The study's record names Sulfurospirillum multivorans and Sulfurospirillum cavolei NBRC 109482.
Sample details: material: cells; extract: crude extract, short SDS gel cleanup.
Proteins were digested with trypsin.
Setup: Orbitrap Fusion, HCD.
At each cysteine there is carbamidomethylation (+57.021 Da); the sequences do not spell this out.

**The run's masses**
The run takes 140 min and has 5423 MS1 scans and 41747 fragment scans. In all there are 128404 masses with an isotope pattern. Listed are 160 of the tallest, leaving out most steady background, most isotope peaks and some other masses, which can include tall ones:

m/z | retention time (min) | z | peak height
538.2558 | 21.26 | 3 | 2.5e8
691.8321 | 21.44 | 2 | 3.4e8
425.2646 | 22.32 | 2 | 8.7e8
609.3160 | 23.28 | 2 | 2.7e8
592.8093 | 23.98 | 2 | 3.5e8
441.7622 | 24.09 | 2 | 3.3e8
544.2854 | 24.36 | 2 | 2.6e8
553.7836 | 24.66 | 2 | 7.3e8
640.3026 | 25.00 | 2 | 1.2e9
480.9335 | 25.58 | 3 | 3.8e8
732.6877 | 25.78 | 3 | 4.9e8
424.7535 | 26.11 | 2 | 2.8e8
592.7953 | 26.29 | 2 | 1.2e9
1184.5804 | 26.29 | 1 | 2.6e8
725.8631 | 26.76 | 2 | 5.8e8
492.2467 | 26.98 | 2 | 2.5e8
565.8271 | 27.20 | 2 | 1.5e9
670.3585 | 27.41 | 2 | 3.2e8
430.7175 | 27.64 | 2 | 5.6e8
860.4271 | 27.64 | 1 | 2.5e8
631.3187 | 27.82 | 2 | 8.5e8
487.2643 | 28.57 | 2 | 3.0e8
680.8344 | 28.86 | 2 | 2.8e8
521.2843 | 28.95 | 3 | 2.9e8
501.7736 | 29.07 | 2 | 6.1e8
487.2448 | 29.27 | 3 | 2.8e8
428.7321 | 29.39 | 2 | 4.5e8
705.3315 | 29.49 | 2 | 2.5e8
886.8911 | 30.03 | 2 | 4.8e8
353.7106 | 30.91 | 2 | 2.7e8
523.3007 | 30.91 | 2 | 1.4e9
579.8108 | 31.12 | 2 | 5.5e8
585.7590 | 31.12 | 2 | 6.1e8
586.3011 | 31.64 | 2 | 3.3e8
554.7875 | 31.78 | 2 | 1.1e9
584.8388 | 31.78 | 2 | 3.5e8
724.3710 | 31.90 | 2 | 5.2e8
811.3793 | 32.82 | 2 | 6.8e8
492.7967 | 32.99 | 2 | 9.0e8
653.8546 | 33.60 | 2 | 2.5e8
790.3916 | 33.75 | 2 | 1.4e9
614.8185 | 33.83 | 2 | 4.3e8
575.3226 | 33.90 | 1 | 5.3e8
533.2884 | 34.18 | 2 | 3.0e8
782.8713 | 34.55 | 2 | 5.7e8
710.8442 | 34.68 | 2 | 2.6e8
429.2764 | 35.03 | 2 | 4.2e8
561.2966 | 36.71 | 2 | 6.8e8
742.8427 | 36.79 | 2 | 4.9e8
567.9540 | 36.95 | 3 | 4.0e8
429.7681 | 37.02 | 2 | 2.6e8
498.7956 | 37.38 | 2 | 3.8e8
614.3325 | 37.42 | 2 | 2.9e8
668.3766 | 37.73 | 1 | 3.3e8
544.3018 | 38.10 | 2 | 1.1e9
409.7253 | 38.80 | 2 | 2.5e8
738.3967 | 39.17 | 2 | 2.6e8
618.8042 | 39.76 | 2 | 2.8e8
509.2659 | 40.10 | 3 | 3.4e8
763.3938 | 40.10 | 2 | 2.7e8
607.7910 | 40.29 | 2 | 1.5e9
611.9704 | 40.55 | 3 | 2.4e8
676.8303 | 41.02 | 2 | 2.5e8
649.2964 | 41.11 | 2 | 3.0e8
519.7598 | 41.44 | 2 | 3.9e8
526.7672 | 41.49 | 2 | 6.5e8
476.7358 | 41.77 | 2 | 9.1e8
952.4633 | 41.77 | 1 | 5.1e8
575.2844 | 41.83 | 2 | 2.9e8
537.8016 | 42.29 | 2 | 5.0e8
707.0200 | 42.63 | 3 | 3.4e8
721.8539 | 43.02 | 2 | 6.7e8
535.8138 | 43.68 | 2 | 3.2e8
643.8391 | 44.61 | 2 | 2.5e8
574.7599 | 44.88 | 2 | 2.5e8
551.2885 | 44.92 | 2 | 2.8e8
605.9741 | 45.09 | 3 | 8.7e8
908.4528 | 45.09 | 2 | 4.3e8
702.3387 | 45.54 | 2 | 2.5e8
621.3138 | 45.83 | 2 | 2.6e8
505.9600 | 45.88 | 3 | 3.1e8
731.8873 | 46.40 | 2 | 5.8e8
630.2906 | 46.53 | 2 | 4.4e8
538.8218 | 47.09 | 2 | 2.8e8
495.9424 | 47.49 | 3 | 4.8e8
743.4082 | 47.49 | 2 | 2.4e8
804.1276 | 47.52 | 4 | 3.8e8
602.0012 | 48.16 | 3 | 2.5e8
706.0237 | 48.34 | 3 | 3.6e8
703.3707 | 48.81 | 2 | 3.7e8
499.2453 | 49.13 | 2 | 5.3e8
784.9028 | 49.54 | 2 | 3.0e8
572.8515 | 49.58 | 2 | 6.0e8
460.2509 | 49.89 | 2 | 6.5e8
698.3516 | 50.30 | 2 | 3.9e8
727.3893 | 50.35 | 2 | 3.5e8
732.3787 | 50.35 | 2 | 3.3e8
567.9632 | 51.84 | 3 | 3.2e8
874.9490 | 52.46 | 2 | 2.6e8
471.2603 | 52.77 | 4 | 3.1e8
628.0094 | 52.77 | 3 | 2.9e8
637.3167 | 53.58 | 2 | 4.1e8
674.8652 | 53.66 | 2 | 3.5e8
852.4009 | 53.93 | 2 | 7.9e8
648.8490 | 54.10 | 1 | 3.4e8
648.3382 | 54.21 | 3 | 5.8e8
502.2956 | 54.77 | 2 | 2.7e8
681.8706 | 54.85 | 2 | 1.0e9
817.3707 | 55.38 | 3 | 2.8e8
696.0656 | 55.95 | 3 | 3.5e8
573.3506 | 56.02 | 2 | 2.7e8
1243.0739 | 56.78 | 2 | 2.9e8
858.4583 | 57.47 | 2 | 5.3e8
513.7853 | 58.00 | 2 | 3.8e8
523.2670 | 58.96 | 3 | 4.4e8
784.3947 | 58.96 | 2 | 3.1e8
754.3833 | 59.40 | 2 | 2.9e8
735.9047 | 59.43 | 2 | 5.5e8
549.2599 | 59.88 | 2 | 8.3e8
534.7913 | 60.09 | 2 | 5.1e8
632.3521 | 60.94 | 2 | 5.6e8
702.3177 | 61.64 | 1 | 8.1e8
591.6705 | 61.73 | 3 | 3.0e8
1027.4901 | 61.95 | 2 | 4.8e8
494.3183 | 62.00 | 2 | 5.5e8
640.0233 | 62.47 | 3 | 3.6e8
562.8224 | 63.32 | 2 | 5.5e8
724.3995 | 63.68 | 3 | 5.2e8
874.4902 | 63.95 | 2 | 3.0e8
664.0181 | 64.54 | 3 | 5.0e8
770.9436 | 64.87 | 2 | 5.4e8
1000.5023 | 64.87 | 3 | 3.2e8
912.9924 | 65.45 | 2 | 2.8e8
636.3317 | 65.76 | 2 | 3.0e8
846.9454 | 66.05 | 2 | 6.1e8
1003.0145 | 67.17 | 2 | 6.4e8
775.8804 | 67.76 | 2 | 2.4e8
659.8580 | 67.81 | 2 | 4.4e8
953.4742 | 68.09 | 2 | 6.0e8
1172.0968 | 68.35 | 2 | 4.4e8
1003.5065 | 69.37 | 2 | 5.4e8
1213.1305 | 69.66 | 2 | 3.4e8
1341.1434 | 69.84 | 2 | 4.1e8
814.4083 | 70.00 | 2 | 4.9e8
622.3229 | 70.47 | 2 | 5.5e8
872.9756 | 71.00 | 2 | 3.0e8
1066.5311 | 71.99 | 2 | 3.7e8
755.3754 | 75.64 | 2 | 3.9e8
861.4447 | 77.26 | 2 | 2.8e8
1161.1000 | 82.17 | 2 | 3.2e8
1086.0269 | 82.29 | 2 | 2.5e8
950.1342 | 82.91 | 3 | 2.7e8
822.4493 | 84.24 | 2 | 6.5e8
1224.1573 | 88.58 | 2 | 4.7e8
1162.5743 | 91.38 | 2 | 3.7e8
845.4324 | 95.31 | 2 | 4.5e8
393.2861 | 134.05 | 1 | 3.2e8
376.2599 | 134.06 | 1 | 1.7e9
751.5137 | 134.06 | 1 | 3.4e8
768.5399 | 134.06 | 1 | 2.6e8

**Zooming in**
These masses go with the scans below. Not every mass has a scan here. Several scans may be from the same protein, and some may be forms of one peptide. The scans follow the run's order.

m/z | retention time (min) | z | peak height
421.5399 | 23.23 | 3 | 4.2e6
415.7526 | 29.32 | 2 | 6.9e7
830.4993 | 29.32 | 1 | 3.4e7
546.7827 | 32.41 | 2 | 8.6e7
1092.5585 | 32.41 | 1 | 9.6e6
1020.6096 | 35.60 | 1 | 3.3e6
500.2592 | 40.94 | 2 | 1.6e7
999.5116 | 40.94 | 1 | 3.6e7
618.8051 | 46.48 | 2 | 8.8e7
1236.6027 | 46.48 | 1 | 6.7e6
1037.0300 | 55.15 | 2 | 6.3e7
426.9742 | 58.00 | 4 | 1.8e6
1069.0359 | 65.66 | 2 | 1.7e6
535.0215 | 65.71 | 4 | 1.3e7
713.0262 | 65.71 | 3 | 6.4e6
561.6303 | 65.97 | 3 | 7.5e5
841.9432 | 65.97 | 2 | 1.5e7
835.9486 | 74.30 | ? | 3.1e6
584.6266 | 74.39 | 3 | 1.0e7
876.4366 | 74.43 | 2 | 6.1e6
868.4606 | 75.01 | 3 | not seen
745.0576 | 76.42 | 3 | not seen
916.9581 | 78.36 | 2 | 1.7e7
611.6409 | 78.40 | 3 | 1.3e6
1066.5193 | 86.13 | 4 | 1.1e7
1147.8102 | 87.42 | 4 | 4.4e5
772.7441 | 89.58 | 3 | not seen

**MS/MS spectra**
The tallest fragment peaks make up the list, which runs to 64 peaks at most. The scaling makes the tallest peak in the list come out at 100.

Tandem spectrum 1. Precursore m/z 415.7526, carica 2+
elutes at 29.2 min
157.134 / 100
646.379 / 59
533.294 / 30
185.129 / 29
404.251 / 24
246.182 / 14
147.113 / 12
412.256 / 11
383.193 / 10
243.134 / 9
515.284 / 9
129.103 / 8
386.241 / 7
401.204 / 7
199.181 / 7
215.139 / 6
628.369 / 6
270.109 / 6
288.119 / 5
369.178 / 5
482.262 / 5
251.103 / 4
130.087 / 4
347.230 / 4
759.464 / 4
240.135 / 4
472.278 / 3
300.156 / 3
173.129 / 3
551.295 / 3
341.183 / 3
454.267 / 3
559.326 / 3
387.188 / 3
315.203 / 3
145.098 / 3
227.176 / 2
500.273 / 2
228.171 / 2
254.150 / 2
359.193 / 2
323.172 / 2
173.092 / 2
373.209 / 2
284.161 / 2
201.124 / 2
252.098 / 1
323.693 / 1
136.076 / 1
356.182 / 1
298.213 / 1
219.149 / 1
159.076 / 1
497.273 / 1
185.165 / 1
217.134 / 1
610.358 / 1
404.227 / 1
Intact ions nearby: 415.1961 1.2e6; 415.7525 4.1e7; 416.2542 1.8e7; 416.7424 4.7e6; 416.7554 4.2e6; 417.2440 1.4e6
Top candidate: ALLEGTVK (almost certain, 99%)
From: Cold shock protein CspA (cspA, A0AA86AJ20)
Identified fragments: y1-H2O at 129.103, y1-NH3 at 130.087, y1 at 147.113, a2 at 157.134, internal-GT at 159.076, internal-TV-CO at 173.129, b2 at 185.129, internal-LL-CO at 199.181, internal-TV at 201.124, internal-LE-CO at 215.139, internal-LL at 227.176, y2-H2O at 228.171, internal-LE at 243.134, y2 at 246.182, internal-EGT-H2O at 270.109, internal-EGT at 288.119, b3 at 298.213, internal-LEG at 300.156, y6(2+) at 323.693, y3 at 347.230, y4-H2O at 386.241, internal-EGTV at 387.188, internal-LEGT at 401.204, y4 at 404.251, y5-H2O at 515.284, y5 at 533.294, y6-H2O at 628.369, y6 at 646.379, y7 at 759.464

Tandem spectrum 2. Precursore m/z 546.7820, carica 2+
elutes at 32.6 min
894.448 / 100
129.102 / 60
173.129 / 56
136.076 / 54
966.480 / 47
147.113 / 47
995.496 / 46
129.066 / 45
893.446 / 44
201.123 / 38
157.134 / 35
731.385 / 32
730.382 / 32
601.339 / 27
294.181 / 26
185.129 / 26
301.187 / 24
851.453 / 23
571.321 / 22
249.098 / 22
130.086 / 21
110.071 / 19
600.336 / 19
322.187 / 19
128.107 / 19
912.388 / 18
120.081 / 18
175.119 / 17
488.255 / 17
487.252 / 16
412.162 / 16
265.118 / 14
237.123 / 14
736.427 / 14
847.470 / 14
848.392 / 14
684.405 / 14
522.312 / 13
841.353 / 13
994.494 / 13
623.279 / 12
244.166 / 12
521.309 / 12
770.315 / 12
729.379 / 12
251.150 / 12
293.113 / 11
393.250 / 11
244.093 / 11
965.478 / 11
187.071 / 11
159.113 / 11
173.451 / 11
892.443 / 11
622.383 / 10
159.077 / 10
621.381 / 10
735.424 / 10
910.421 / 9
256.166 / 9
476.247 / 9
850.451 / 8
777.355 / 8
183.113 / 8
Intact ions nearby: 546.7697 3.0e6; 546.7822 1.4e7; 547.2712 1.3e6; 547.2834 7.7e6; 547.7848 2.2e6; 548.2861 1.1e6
Top candidate: VTYELGEGPK (almost certain, 99%)
From: Cold shock protein CspA (cspA, A0AA86AJ20)
Identified fragments: y1-H2O at 129.102, y1-NH3 at 130.086, immonium Y at 136.076, y1 at 147.113, a2 at 173.129, b2-H2O at 183.113, b2 at 201.123, internal-GEG at 244.093, y2 at 244.166, y3 at 301.187, y5 at 487.252, y6 at 600.336, y7 at 729.379, y8 at 892.443

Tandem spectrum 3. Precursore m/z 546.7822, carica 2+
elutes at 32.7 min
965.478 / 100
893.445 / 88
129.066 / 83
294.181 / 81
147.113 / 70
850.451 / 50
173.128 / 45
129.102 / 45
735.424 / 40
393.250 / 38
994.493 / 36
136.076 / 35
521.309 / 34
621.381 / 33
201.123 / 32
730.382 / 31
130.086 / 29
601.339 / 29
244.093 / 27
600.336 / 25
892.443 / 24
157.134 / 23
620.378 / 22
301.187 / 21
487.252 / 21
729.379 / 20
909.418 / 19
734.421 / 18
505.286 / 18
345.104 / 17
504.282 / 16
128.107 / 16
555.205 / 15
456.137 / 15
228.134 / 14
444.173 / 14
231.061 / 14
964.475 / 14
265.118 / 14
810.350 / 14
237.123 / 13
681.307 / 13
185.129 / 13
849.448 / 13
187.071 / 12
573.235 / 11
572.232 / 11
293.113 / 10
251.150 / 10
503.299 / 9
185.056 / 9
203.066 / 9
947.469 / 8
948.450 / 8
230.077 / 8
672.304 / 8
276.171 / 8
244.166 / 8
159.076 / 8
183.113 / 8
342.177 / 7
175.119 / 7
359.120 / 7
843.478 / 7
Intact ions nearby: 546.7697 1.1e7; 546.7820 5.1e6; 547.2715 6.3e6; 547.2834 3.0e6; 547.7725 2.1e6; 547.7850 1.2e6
The same precursor as scan 2 and at about the same time. The peaks in common include that scan's b2, y1, y2, y3, y5, y6, y7 and y8.
Top candidate: VTYELGEGPK (almost certain, 99%)
From: Cold shock protein CspA (cspA, A0AA86AJ20)
Identified fragments: y1-H2O at 129.102, y1-NH3 at 130.086, immonium Y at 136.076, y1 at 147.113, a2 at 173.128, b2-H2O at 183.113, b2 at 201.123, y2 at 244.166, y3 at 301.187, y5 at 487.252, y6 at 600.336, y7 at 729.379, y8 at 892.443
Probable co-eluting peptide: GADDNVQVFK (2+), giving b2 at 129.066, b3 at 244.093, y2 at 294.181, b4 at 359.120, y3 at 393.250, y4 at 521.309, b6 at 572.232, y5 at 620.378, y6 at 734.421, y7 at 849.448, y8 at 964.475

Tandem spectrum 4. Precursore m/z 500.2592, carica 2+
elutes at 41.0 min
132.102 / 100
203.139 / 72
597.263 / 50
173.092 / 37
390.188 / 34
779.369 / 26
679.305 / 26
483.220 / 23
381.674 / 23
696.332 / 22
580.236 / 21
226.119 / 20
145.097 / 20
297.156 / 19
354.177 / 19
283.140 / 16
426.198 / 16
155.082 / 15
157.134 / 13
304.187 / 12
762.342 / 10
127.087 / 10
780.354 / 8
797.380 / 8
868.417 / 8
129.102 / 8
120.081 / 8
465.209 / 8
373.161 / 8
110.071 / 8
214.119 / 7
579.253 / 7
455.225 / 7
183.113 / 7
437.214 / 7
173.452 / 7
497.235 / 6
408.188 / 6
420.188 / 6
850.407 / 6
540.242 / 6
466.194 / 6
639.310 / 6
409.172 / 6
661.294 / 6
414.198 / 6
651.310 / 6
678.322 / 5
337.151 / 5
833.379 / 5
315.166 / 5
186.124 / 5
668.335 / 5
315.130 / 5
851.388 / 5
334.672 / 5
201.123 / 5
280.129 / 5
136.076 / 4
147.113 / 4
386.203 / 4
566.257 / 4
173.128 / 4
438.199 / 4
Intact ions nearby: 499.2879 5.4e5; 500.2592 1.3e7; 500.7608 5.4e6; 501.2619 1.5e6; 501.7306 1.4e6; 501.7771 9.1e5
Top candidate: GPQAENVTAL (almost certain, 99%)
From: Cold shock protein CspA (cspA, A0AA86AJ20)
Identified fragments: a2 at 127.087, y1 at 132.102, internal-TA-CO at 145.097, b2 at 155.082, internal-TA at 173.092, internal-VT-CO at 173.128, internal-VT-H2O at 183.113, internal-NV-CO at 186.124, internal-VT at 201.123, y2 at 203.139, internal-NV at 214.119, internal-PQ at 226.119, b3 at 283.140, internal-PQA at 297.156, y3 at 304.187, internal-AEN at 315.130, internal-NVT at 315.166, b4-NH3 at 337.151, b4 at 354.177, internal-NVTA at 386.203, internal-AENV at 414.198, internal-PQAE at 426.198, a5 at 455.225, b5-H2O at 465.209, b5-NH3 at 466.194, b5 at 483.220, internal-PQAEN at 540.242, b6-H2O at 579.253, b6-NH3 at 580.236, b6 at 597.263, internal-PQAENV at 639.310, a7 at 668.335, b7-H2O at 678.322, b7-NH3 at 679.305, b7 at 696.332, b8-H2O at 779.369, b8-NH3 at 780.354, b8 at 797.380, b9-H2O at 850.407, b9-NH3 at 851.388, b9 at 868.417

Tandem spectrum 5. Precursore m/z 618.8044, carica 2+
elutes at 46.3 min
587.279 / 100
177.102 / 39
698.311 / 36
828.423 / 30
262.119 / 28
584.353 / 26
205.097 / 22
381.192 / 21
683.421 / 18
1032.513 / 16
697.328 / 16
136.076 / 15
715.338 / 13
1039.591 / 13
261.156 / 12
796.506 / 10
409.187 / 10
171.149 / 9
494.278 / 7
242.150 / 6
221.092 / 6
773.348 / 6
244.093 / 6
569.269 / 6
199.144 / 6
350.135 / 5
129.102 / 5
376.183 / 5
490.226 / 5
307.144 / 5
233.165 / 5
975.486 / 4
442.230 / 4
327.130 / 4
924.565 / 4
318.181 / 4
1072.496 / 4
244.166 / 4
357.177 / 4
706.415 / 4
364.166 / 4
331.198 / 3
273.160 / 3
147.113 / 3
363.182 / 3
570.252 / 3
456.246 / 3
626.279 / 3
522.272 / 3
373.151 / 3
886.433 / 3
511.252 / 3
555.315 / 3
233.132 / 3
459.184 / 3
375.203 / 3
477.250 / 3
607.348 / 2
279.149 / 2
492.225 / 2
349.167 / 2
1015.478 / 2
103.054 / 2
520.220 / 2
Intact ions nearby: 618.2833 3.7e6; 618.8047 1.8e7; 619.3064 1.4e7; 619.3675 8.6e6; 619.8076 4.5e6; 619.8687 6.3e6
Top candidate: GFGFIQPNDGGK (almost certain, 99%)
From: Cold shock protein CspA (cspA, A0AA86AJ20)
Identified fragments: y1-H2O at 129.102, y1 at 147.113, a2 at 177.102, b2 at 205.097, internal-IQ at 242.150, y3 at 261.156, b3 at 262.119, internal-GFI at 318.181, internal-PND at 327.130, y7-H2O(2+) at 349.167, y4 at 376.183, a4 at 381.192, b4 at 409.187, y5 at 490.226, a5 at 494.278, b5 at 522.272, y6-H2O at 569.269, y6-NH3 at 570.252, y6 at 587.279, y7-H2O at 697.328, y7-NH3 at 698.311, y7 at 715.338, y8 at 828.423, y9 at 975.486, y10 at 1032.513

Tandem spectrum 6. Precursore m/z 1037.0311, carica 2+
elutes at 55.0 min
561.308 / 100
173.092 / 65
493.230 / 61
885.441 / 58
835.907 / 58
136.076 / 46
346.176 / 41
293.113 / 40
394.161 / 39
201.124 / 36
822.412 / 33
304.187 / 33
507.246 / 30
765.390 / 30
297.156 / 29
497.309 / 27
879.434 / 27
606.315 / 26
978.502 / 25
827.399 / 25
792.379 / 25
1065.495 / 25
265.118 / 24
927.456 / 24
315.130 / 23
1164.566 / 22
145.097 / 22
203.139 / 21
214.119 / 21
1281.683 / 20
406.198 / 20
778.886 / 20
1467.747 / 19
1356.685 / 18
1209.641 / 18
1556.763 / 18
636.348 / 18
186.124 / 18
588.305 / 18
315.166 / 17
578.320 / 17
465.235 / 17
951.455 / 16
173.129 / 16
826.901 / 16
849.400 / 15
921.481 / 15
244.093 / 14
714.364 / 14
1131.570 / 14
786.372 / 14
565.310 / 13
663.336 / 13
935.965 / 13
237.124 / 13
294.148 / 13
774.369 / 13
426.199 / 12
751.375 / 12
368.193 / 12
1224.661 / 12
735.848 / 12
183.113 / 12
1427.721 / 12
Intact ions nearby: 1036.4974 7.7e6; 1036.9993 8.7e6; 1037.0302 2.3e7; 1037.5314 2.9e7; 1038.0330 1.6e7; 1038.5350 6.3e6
Compared with scan 3, the neutral mass is about 980.50 Da heavier. Shared peaks include scan 3's b2. Moved by the same mass: that scan's y2 to 1224.661 (y12 here), y3 to 1281.683 (y13 here), y5 to 1467.747 (y15 here).
Top candidate: VTYELGEGPKGPQAENVTAL (almost certain, 99%)
From: Cold shock protein CspA (cspA, A0AA86AJ20)
Identified fragments: immonium Y at 136.076, internal-TA-CO at 145.097, internal-TA at 173.092, a2 at 173.129, b2-H2O at 183.113, internal-KG at 186.124, b2 at 201.124, y2 at 203.139, internal-NV at 214.119, internal-TY-CO at 237.124, internal-EN at 244.093, internal-TY at 265.118, internal-YE at 293.113, internal-PQA at 297.156, y3 at 304.187, internal-AEN at 315.130, internal-NVT at 315.166, b3-H2O at 346.176, internal-TYE at 394.161, internal-YEL at 406.198, internal-PQAE at 426.199, a4 at 465.235, b4 at 493.230, internal-TYEL at 507.246, a5 at 578.320, b5-H2O at 588.305, b5 at 606.315, b6 at 663.336, b14(2+) at 714.364, b7-H2O at 774.369, b15(2+) at 778.886, b7 at 792.379, b16-H2O(2+) at 826.901, b16-NH3(2+) at 827.399, b16(2+) at 835.907, b8 at 849.400, b17(2+) at 885.441, b18-NH3(2+) at 927.456, b18(2+) at 935.965, b11 at 1131.570, y12 at 1224.661, y13 at 1281.683, b13 at 1356.685, b14 at 1427.721, y15 at 1467.747, b15 at 1556.763

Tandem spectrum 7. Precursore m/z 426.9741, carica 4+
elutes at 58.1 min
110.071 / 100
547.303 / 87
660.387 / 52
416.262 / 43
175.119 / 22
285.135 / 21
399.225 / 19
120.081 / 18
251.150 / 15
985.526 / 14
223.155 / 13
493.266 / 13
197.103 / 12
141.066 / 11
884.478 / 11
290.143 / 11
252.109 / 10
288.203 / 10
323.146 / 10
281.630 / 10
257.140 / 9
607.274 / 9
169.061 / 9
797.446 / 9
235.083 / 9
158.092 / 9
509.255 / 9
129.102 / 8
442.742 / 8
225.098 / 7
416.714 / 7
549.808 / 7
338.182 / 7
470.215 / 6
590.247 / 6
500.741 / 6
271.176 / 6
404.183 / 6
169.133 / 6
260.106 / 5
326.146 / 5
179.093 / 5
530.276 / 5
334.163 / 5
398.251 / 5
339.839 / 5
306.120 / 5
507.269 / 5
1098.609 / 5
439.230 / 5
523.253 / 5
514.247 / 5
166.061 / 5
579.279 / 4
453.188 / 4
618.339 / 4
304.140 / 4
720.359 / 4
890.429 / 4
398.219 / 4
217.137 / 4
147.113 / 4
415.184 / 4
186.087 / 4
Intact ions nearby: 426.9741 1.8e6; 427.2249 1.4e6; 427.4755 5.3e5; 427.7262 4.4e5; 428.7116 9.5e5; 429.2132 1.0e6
Top candidate: ANHFHITSHLMQLR (almost certain, 99%)
From: Ferric uptake regulation protein (fur, A0AA86AK60)
Identified fragments: immonium H at 110.071, immonium F at 120.081, a2 at 158.092, b2-NH3 at 169.061, y1 at 175.119, b2 at 186.087, internal-SH-CO at 197.103, internal-HI-CO at 223.155, internal-SH at 225.098, internal-HI at 251.150, internal-NH at 252.109, internal-HF-CO at 257.140, internal-MQ at 260.106, y2-NH3 at 271.176, internal-HF at 285.135, y2 at 288.203, b5(2+) at 304.140, b3-NH3 at 306.120, b3 at 323.146, internal-TSH at 326.146, internal-SHL at 338.182, internal-FHI at 398.219, y3-H2O at 398.251, y6(2+) at 399.225, y3 at 416.262, internal-HITS at 439.230, y7(2+) at 442.742, b4-NH3 at 453.188, b4 at 470.215, y8(2+) at 493.266, y12(3+) at 507.269, b9-H2O(2+) at 514.247, b9(2+) at 523.253, y4-NH3 at 530.276, y4 at 547.303, y9(2+) at 549.808, a5 at 579.279, b5-NH3 at 590.247, b5 at 607.274, y10(2+) at 618.339, y5 at 660.387, b6 at 720.359, y6 at 797.446, y7 at 884.478, b8-H2O at 890.429, y8 at 985.526, y9 at 1098.609

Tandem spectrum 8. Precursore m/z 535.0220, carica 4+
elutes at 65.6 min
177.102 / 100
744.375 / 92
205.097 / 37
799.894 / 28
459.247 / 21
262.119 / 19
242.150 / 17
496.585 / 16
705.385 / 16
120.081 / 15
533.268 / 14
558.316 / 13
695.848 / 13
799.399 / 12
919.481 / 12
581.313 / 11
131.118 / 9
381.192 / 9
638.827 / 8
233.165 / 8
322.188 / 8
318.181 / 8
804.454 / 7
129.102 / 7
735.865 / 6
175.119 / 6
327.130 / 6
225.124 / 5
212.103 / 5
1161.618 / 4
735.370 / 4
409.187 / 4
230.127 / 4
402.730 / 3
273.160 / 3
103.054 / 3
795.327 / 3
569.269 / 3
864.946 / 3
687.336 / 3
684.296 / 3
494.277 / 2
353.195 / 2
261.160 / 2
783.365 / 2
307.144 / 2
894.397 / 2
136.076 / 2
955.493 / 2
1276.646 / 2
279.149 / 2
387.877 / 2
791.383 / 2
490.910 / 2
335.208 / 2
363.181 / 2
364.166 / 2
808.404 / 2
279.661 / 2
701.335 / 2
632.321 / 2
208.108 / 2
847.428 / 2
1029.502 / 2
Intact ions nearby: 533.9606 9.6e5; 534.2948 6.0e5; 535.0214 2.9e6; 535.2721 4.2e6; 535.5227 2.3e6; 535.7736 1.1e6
Relative to scan 5, this peptide measures about 900.46 Da heavier. The peaks in common include that scan's b2, b3 and b4. Moved by the same mass: that scan's y3 to 1161.618 (y10 here), y4 to 1276.646 (y11 here).
Top candidate: GFGFIQPNDGGKDVFVHFR (almost certain, 99%)
From: Cold shock protein CspA (cspA, A0AA86AJ20)
Identified fragments: immonium F at 120.081, y1 at 175.119, a2 at 177.102, b2 at 205.097, internal-PN at 212.103, y3(2+) at 230.127, internal-FI-CO at 233.165, internal-IQ at 242.150, internal-FI at 261.160, b3 at 262.119, y4(2+) at 279.661, internal-GFI at 318.181, y2 at 322.188, internal-PND at 327.130, y5(2+) at 353.195, a4 at 381.192, y10(3+) at 387.877, y6(2+) at 402.730, b4 at 409.187, y3 at 459.247, y13(3+) at 496.585, y4 at 558.316, internal-PNDGGK at 569.269, y10(2+) at 581.313, b6-H2O at 632.321, y11(2+) at 638.827, y12-NH3(2+) at 687.336, y12(2+) at 695.848, y5 at 705.385, y13-H2O(2+) at 735.370, y13-NH3(2+) at 735.865, y13(2+) at 744.375, y14-H2O(2+) at 799.399, y14-NH3(2+) at 799.894, y6 at 804.454, y14(2+) at 808.404, y15(2+) at 864.946, y7 at 919.481, y10 at 1161.618, y11 at 1276.646

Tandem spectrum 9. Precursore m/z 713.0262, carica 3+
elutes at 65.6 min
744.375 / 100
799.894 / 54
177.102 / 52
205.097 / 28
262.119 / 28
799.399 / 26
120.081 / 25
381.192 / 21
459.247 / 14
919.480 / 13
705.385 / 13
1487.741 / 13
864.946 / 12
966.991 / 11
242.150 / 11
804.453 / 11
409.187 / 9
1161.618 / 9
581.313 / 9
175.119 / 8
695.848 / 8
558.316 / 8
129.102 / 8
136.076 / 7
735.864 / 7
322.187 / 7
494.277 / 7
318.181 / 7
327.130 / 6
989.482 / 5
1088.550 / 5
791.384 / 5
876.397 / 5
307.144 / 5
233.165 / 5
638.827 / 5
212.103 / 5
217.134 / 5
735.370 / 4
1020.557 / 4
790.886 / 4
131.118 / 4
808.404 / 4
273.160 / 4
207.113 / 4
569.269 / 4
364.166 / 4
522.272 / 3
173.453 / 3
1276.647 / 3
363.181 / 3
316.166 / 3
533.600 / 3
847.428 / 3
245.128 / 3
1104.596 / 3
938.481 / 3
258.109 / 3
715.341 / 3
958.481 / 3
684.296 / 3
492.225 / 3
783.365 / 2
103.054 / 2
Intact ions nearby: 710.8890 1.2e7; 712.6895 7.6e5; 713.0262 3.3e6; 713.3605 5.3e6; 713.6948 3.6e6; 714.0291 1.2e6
Same neutral mass as scan 8, at another charge and at about the same time. Shared peaks include that scan's y10, y10(2+), y11, y11(2+), y12(2+), y13(2+), y14(2+) and y15(2+).
Top candidate: GFGFIQPNDGGKDVFVHFR (almost certain, 99%)
From: Cold shock protein CspA (cspA, A0AA86AJ20)
Identified fragments: immonium F at 120.081, y1 at 175.119, a2 at 177.102, b2 at 205.097, internal-PN at 212.103, internal-IQ at 242.150, b3 at 262.119, internal-GFI at 318.181, y2 at 322.187, internal-PND at 327.130, a4 at 381.192, b4 at 409.187, y3 at 459.247, a5 at 494.277, b5 at 522.272, y4 at 558.316, internal-PNDGGK at 569.269, y10(2+) at 581.313, y11(2+) at 638.827, y12(2+) at 695.848, y5 at 705.385, y13-H2O(2+) at 735.370, y13-NH3(2+) at 735.864, y13(2+) at 744.375, y14-H2O(2+) at 799.399, y14-NH3(2+) at 799.894, y6 at 804.453, y14(2+) at 808.404, y15(2+) at 864.946, y7 at 919.480, y16(2+) at 938.481, y17-NH3(2+) at 958.481, y17(2+) at 966.991, y9 at 1104.596, y10 at 1161.618, y11 at 1276.647, y13 at 1487.741

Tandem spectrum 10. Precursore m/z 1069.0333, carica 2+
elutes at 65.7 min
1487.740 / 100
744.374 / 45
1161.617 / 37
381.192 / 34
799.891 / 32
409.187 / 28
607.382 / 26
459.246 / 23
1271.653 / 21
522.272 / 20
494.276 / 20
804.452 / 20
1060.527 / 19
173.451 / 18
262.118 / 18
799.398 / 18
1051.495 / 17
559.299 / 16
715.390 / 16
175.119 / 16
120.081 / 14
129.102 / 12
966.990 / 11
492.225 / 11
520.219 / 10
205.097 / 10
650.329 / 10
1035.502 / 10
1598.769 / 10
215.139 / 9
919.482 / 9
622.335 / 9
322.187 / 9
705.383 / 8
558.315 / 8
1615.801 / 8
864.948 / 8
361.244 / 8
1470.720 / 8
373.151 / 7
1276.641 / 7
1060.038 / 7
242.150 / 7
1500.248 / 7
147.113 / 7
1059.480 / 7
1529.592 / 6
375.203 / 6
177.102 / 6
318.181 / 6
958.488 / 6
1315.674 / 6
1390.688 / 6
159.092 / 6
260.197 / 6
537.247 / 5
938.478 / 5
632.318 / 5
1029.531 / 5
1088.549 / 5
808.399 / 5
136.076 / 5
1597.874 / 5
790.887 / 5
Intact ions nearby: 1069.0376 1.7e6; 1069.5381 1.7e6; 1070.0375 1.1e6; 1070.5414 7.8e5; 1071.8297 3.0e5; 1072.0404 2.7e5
The same neutral mass as scan 9, at another charge and at about the same time. The peaks in common include scan 9's y10, y11, y13, y13(2+), y14(2+), y15(2+), y16(2+) and y17(2+).
Top candidate: GFGFIQPNDGGKDVFVHFR (almost certain, 99%)
From: Cold shock protein CspA (cspA, A0AA86AJ20)
Identified fragments: immonium F at 120.081, y1 at 175.119, a2 at 177.102, b2 at 205.097, internal-IQ at 242.150, b3 at 262.118, internal-GFI at 318.181, y2 at 322.187, a4 at 381.192, b4 at 409.187, y3 at 459.246, a5 at 494.276, b5 at 522.272, y4 at 558.315, a6 at 622.335, b6-H2O at 632.318, b6 at 650.329, y5 at 705.383, y13(2+) at 744.374, y14-H2O(2+) at 799.398, y14-NH3(2+) at 799.891, y6 at 804.452, y14(2+) at 808.399, y15(2+) at 864.948, y7 at 919.482, y16(2+) at 938.478, y17(2+) at 966.990, p-H2O(2+) at 1060.038, p-NH3(2+) at 1060.527, y10 at 1161.617, y11 at 1276.641, y12 at 1390.688, y13-NH3 at 1470.720, y13 at 1487.740, y14-NH3 at 1598.769, y14 at 1615.801

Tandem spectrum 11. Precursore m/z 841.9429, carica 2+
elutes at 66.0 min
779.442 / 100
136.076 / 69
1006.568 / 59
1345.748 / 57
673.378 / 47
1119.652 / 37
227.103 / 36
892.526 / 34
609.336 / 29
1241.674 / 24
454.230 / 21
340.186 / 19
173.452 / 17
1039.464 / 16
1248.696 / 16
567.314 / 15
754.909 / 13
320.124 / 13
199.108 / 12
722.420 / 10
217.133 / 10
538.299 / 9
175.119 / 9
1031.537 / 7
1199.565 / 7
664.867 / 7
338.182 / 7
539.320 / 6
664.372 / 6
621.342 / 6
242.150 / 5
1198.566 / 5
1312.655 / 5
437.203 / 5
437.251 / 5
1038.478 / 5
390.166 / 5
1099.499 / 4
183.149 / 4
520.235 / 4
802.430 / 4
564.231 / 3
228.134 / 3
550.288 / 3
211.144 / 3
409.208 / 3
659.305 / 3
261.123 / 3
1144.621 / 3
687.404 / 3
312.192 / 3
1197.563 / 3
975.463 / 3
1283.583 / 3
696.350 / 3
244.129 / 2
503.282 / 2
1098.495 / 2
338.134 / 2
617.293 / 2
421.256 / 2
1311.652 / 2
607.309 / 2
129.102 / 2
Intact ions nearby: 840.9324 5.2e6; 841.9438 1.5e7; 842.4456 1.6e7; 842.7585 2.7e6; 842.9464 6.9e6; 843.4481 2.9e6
Top candidate: SSYPELNIGIATVYR (almost certain, 99%)
From: Ferric uptake regulation protein (fur, A0AA86AK60)
Identified fragments: immonium Y at 136.076, y1 at 175.119, internal-PE-CO at 199.108, internal-PE at 227.103, internal-LN at 228.134, internal-GIA at 242.150, internal-YP at 261.123, b3-H2O at 320.124, b3 at 338.134, y2 at 338.182, internal-PEL at 340.186, internal-YPE at 390.166, y3 at 437.251, internal-PELN at 454.230, y4 at 538.299, b5 at 564.231, internal-PELNI at 567.314, y5 at 609.336, b6-H2O at 659.305, y12-H2O(2+) at 664.372, y12-NH3(2+) at 664.867, y12(2+) at 673.378, y6 at 722.420, y13(2+) at 754.909, y7 at 779.442, y8 at 892.526, y9 at 1006.568, y10 at 1119.652, y11 at 1248.696, y12 at 1345.748

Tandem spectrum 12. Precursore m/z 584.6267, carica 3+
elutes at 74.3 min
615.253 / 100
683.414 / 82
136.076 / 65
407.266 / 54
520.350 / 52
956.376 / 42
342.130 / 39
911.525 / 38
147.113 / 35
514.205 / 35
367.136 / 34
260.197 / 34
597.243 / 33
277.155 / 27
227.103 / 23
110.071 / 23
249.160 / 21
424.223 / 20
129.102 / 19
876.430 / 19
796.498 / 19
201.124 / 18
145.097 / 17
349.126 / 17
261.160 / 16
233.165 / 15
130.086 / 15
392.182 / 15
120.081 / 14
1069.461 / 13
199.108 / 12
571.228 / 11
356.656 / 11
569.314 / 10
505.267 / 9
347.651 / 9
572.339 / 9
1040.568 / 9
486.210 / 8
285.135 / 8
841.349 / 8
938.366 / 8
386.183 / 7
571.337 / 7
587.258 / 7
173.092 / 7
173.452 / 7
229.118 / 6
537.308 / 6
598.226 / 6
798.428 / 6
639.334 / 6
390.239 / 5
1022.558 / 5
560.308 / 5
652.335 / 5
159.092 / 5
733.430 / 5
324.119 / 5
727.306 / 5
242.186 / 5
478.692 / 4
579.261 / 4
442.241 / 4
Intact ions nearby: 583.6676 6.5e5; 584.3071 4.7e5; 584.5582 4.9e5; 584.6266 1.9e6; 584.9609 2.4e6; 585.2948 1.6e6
Top candidate: NDHFTPEDLYIFLK (almost certain, 99%)
From: Ferric uptake regulation protein (fur, A0AA86AK60)
Identified fragments: immonium H at 110.071, immonium F at 120.081, y1-H2O at 129.102, y1-NH3 at 130.086, immonium Y at 136.076, y1 at 147.113, internal-TP at 199.108, internal-DL-CO at 201.124, internal-PE at 227.103, internal-DL at 229.118, internal-IF-CO at 233.165, y2-H2O at 242.186, internal-LY-CO at 249.160, y2 at 260.197, internal-IF at 261.160, internal-LY at 277.155, internal-HF at 285.135, internal-PED-H2O at 324.119, internal-PED at 342.130, b6-H2O(2+) at 347.651, b3-H2O at 349.126, b6(2+) at 356.656, b3 at 367.136, internal-HFT at 386.183, y3-NH3 at 390.239, internal-DLY at 392.182, y3 at 407.266, internal-YIF at 424.223, b8(2+) at 478.692, a4 at 486.210, internal-DLYI at 505.267, b4 at 514.205, y4 at 520.350, internal-LYIF at 537.308, y9-H2O(2+) at 560.308, y9(2+) at 569.314, a5 at 587.258, b5-H2O at 597.243, b5-NH3 at 598.226, b5 at 615.253, y5 at 683.414, y6 at 796.498, b7 at 841.349, y7 at 911.525, b8-H2O at 938.366, b8 at 956.376, y8-H2O at 1022.558, y8 at 1040.568, b9 at 1069.461

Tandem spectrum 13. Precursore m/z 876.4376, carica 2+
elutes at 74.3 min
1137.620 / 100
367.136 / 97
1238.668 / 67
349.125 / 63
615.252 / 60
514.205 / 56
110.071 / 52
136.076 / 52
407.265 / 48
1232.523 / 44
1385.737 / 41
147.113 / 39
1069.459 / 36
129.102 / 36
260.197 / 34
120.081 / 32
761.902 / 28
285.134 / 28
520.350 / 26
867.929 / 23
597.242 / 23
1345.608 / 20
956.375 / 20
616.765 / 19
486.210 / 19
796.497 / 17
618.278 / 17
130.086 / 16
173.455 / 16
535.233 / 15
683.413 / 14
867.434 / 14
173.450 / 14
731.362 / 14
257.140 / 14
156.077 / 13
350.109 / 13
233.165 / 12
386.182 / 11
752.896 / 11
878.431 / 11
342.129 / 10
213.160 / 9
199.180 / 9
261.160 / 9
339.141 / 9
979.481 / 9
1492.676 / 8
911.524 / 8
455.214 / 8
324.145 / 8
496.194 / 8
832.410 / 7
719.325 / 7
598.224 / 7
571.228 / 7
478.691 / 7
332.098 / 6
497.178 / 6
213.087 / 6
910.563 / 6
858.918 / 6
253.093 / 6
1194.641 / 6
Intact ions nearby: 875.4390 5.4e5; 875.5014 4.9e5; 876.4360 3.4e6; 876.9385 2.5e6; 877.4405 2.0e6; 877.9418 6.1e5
Same neutral mass as scan 12, at another charge and at about the same time. Shared peaks include scan 12's b9, y1, y2, y3, y4, y5, y6 and y7.
Top candidate: NDHFTPEDLYIFLK (almost certain, 99%)
From: Ferric uptake regulation protein (fur, A0AA86AK60)
Identified fragments: immonium H at 110.071, immonium F at 120.081, y1-H2O at 129.102, y1-NH3 at 130.086, immonium Y at 136.076, y1 at 147.113, internal-IF-CO at 233.165, internal-DH at 253.093, internal-HF-CO at 257.140, y2 at 260.197, internal-IF at 261.160, internal-HF at 285.134, a3 at 339.141, internal-PED at 342.129, b3-H2O at 349.125, b3-NH3 at 350.109, b3 at 367.136, internal-HFT at 386.182, y3 at 407.265, internal-PEDL at 455.214, b8(2+) at 478.691, a4 at 486.210, b4-H2O at 496.194, b4-NH3 at 497.178, b4 at 514.205, y4 at 520.350, b9(2+) at 535.233, b5-H2O at 597.242, b5-NH3 at 598.224, b5 at 615.252, b10(2+) at 616.765, internal-PEDLY at 618.278, y5 at 683.413, internal-PEDLYI at 731.362, y12-H2O(2+) at 752.896, y12(2+) at 761.902, y6 at 796.497, p-H2O(2+) at 867.434, p-NH3(2+) at 867.929, y7 at 911.524, b8 at 956.375, b9 at 1069.459, y9 at 1137.620, b10 at 1232.523, y10 at 1238.668, b11 at 1345.608, y11 at 1385.737, b12 at 1492.676

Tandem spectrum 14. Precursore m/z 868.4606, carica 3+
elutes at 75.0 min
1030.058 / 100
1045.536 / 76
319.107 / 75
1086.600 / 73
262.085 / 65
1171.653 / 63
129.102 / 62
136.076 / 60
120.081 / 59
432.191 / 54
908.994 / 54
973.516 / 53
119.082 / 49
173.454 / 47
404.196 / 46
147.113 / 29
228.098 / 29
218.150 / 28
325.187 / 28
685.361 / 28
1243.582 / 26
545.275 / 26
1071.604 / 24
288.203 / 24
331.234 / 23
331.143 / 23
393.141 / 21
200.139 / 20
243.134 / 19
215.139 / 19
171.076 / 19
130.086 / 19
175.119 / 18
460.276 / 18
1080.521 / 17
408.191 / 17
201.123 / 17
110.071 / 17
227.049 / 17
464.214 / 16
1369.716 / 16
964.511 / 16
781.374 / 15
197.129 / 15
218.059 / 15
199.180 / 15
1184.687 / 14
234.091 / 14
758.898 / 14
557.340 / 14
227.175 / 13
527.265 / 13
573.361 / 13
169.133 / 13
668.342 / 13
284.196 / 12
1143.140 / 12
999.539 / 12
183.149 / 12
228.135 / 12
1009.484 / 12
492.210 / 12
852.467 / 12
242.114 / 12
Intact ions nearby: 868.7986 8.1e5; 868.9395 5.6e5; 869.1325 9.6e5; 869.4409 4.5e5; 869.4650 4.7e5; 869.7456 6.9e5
Top candidate: TCGLIIEFQNDKIEQLQLEIAK (almost certain, 99%)
From: Ferric uptake regulation protein (fur, A0AA86AK60)
Identified fragments: immonium F at 120.081, y1-H2O at 129.102, y1-NH3 at 130.086, y1 at 147.113, internal-LI-CO at 199.180, y2-H2O at 200.139, y2-NH3 at 201.123, internal-IE-CO at 215.139, internal-CG at 218.059, y2 at 218.150, internal-LI at 227.175, a2 at 234.091, internal-IE at 243.134, b2 at 262.085, internal-GLI at 284.196, b3 at 319.107, internal-CGL at 331.143, y3 at 331.234, a4 at 404.196, b4 at 432.191, y4 at 460.276, b5-H2O at 527.265, b5 at 545.275, y5 at 573.361, y15(2+) at 908.994, y16-H2O(2+) at 964.511, y16(2+) at 973.516, y17(2+) at 1030.058, y9 at 1071.604, y18(2+) at 1086.600, y19(2+) at 1143.140, y20(2+) at 1171.653, y10 at 1184.687

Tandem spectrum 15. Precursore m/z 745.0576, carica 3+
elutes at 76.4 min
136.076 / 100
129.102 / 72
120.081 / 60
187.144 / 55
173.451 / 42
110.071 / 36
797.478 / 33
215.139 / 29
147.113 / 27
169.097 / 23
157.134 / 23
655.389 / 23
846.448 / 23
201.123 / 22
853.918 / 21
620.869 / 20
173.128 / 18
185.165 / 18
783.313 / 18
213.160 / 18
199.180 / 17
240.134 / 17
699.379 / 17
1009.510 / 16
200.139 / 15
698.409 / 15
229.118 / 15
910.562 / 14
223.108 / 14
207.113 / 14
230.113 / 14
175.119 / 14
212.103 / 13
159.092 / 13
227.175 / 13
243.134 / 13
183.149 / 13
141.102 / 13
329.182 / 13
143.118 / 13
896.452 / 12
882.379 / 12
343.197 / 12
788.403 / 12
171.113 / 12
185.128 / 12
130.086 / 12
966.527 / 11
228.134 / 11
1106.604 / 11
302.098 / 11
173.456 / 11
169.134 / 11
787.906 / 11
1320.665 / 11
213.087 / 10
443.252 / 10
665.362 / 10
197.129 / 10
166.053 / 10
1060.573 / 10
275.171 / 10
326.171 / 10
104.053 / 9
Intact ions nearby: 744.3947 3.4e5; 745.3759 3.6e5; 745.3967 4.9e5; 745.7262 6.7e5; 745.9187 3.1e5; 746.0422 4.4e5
Top candidate: TLNLLEESHMVTSISFGVAGK (highly likely, 90%)
From: Ferric uptake regulation protein (fur, A0AA86AK60)
Identified fragments: immonium M at 104.053, immonium H at 110.071, immonium F at 120.081, y1-H2O at 129.102, y1-NH3 at 130.086, y1 at 147.113, a2 at 187.144, b2-H2O at 197.129, b2 at 215.139, internal-GVA at 228.134, y3 at 275.171, b3 at 329.182, y7 at 665.362, y17(2+) at 896.452, y10 at 966.527

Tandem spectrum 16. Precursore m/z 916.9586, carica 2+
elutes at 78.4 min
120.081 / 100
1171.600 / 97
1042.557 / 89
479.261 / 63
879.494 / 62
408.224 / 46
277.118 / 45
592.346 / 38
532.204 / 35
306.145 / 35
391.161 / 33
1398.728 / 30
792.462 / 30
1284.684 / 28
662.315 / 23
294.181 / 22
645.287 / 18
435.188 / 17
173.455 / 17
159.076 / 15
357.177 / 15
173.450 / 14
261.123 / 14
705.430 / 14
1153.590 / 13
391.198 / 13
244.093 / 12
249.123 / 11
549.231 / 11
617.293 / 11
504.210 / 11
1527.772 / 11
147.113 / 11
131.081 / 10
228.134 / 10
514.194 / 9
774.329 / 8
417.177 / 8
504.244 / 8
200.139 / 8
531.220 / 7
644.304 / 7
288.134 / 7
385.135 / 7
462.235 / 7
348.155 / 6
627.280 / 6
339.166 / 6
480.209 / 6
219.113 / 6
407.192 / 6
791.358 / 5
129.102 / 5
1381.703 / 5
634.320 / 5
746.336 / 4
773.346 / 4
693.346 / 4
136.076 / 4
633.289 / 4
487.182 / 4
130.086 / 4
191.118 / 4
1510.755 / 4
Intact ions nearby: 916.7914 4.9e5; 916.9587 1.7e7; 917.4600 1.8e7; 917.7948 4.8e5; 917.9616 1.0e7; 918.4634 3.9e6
Top candidate: SAFENLEYSSLLANFK (almost certain, 99%)
From: Ferric uptake regulation protein (fur, A0AA86AK60)
Identified fragments: immonium F at 120.081, y1-H2O at 129.102, y1-NH3 at 130.086, a2 at 131.081, immonium Y at 136.076, y1 at 147.113, b2 at 159.076, internal-AF-CO at 191.118, internal-NL-CO at 200.139, internal-AF at 219.113, internal-NL at 228.134, internal-EN at 244.093, internal-FE-CO at 249.123, internal-FE at 277.118, b3-H2O at 288.134, y2 at 294.181, b3 at 306.145, internal-ENL-H2O at 339.166, internal-AFE at 348.155, internal-ENL at 357.177, internal-FEN at 391.161, y3-NH3 at 391.198, a4 at 407.192, y3 at 408.224, b4-H2O at 417.177, b4 at 435.188, y4-NH3 at 462.235, y4 at 479.261, internal-FENL at 504.244, b5-H2O at 531.220, b5-NH3 at 532.204, b5 at 549.231, y5 at 592.346, a6 at 634.320, b6-H2O at 644.304, b6-NH3 at 645.287, b6 at 662.315, y6 at 705.430, b7-H2O at 773.346, b7-NH3 at 774.329, b7 at 791.358, y7 at 792.462, y8 at 879.494, y9 at 1042.557, y10-H2O at 1153.590, y10 at 1171.600, y11 at 1284.684, y12-NH3 at 1381.703, y12 at 1398.728, y13-NH3 at 1510.755, y13 at 1527.772

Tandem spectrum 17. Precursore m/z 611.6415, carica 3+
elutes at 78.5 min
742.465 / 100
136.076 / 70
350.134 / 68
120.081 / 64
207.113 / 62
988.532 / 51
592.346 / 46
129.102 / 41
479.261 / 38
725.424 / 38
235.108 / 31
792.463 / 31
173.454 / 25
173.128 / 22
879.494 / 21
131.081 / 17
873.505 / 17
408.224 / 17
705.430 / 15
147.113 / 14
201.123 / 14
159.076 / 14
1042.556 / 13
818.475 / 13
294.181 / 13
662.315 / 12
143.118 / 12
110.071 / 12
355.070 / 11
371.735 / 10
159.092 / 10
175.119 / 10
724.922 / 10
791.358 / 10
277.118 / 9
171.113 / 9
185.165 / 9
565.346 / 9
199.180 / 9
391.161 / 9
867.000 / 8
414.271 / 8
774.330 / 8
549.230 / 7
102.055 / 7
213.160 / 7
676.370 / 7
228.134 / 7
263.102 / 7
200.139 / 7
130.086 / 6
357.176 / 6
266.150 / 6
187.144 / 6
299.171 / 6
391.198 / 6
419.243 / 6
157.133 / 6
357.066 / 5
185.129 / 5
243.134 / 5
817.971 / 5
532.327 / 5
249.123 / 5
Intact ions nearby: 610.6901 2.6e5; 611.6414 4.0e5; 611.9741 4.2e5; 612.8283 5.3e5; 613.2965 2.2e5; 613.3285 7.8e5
The same neutral mass as scan 16, in a different charge state and at about the same time. Shared peaks include that scan's y2, y3, y4, y5, y6, y7, y8 and y9.
Top candidate: SAFENLEYSSLLANFK (almost certain, 99%)
From: Ferric uptake regulation protein (fur, A0AA86AK60)
Identified fragments: immonium E at 102.055, immonium F at 120.081, y1-H2O at 129.102, y1-NH3 at 130.086, a2 at 131.081, immonium Y at 136.076, y1 at 147.113, b2 at 159.076, y2 at 294.181, internal-LAN at 299.171, internal-ENL at 357.176, internal-FEN at 391.161, y3-NH3 at 391.198, y3 at 408.224, y4 at 479.261, b5 at 549.230, y5 at 592.346, b6 at 662.315, y6 at 705.430, b7-NH3 at 774.330, b7 at 791.358, y7 at 792.463, y8 at 879.494, y9 at 1042.556
Probable co-eluting peptide: SFDMPLLMLR (2+), giving y1 at 175.119, b2 at 235.108, b3 at 350.134, y3 at 419.243, y4 at 532.327, y6 at 742.465, y7 at 873.505, y8 at 988.532

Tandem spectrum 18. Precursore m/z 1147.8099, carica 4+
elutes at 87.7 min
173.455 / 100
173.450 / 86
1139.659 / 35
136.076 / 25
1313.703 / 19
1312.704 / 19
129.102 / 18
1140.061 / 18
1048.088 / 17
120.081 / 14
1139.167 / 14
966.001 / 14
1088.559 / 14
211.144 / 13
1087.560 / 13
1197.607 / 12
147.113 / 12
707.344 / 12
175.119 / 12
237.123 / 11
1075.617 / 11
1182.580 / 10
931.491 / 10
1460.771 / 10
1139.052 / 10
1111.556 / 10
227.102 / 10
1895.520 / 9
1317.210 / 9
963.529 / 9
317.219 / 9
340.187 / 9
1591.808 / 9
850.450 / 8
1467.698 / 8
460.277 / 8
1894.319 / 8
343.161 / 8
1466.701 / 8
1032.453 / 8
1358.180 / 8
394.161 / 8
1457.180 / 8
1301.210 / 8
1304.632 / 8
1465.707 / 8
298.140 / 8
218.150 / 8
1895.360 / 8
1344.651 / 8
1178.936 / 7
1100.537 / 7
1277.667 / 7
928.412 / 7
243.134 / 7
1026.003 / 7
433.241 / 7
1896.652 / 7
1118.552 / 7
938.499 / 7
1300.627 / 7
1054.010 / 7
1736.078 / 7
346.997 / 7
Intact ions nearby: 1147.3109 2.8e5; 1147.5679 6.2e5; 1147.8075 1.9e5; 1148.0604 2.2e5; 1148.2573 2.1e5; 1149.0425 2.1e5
Top candidate: unidentified

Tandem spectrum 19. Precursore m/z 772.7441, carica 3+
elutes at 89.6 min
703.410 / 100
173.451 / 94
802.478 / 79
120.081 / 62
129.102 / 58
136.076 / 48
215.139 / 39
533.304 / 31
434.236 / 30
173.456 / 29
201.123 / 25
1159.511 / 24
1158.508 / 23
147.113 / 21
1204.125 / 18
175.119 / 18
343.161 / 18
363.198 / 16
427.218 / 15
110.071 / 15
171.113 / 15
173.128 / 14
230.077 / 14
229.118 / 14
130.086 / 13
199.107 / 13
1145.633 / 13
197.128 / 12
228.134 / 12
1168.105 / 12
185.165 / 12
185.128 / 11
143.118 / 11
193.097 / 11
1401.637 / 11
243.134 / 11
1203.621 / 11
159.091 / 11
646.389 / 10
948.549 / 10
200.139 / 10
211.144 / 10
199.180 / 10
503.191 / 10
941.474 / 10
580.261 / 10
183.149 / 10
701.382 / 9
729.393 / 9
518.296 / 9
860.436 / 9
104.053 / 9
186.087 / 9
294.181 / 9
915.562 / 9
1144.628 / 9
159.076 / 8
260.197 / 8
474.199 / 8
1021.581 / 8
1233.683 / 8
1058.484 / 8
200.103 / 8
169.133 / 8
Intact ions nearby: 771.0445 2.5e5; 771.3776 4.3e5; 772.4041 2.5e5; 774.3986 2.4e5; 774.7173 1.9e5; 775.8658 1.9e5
Top candidate: EIPTIDGTACLNDIVGIVASTR at M+1 (highly likely, 90%)
From: L-proline glycine betaine ABC transport system ATP-binding protein ProV (proV, A0AA86AJD5)
Identified fragments: y1 at 175.119, a2 at 215.139, b2 at 243.134, internal-LND at 343.161, y3 at 363.198, internal-PTID at 427.218, y4 at 434.236, internal-CLND at 503.191, y5 at 533.304, y6 at 646.389, y7 at 703.410, y8 at 802.478, y9 at 915.562, b10 at 1058.484, y11 at 1144.628, y11 iso1 at 1145.633

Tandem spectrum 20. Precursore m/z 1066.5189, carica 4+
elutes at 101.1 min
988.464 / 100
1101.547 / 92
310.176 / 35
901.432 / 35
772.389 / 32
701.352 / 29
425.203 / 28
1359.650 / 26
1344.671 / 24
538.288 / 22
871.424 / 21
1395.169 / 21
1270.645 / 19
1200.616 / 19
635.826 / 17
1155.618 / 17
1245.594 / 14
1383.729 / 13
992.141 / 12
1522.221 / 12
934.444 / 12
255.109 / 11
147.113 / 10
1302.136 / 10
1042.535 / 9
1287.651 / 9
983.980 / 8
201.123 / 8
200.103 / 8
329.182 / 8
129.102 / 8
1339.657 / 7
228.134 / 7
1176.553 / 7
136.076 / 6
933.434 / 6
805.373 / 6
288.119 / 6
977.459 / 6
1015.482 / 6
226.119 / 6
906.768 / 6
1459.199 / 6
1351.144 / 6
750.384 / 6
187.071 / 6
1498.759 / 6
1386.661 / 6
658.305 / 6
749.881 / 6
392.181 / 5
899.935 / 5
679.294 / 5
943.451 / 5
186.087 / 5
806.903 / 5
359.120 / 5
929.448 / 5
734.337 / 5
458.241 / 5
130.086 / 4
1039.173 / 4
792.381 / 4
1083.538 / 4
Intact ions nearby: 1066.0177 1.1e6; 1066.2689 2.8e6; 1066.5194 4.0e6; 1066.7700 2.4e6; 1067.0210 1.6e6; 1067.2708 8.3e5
Top candidate: none found

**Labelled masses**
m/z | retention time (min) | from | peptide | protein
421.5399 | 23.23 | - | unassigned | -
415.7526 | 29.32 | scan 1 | ALLEGTVK | cspA
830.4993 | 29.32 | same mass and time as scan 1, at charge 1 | ALLEGTVK | cspA
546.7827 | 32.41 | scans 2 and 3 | VTYELGEGPK | cspA
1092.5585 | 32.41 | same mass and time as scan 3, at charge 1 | VTYELGEGPK | cspA
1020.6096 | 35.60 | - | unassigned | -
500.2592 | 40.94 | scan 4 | GPQAENVTAL | cspA
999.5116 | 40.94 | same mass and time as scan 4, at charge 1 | GPQAENVTAL | cspA
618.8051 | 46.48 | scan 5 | GFGFIQPNDGGK | cspA
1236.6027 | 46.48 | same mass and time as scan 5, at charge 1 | GFGFIQPNDGGK | cspA
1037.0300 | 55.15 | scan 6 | VTYELGEGPKGPQAENVTAL | cspA
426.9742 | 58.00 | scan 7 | ANHFHITSHLMQLR | fur
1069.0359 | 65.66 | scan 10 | GFGFIQPNDGGKDVFVHFR | cspA
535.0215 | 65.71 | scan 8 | GFGFIQPNDGGKDVFVHFR | cspA
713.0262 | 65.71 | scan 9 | GFGFIQPNDGGKDVFVHFR | cspA
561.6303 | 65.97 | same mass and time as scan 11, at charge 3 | SSYPELNIGIATVYR | fur
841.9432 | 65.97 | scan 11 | SSYPELNIGIATVYR | fur
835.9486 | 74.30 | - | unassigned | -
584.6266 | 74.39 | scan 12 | NDHFTPEDLYIFLK | fur
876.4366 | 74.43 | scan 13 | NDHFTPEDLYIFLK | fur
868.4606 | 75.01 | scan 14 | TCGLIIEFQNDKIEQLQLEIAK | fur
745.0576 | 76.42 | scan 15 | TLNLLEESHMVTSISFGVAGK | fur
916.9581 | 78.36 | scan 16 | SAFENLEYSSLLANFK | fur
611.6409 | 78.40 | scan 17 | SAFENLEYSSLLANFK | fur
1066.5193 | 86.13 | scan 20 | unassigned | -
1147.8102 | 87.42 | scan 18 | unassigned | -
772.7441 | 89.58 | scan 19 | EIPTIDGTACLNDIVGIVASTR at M+1 | proV

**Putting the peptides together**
- Scans 1, 2, 3, 4, 5, 6, 8, 9 and 10: 6 peptides of Cold shock protein CspA (cspA, A0AA86AJ20). These scans cover residues 2-9, 16-34 and 52-71 of its 71 residues.
- Scans 7, 11, 12, 13, 14, 15, 16 and 17: 6 peptides of Ferric uptake regulation protein (fur, A0AA86AK60). These scans cover residues 2-17, 42-91 and 108-143 of its 154 residues.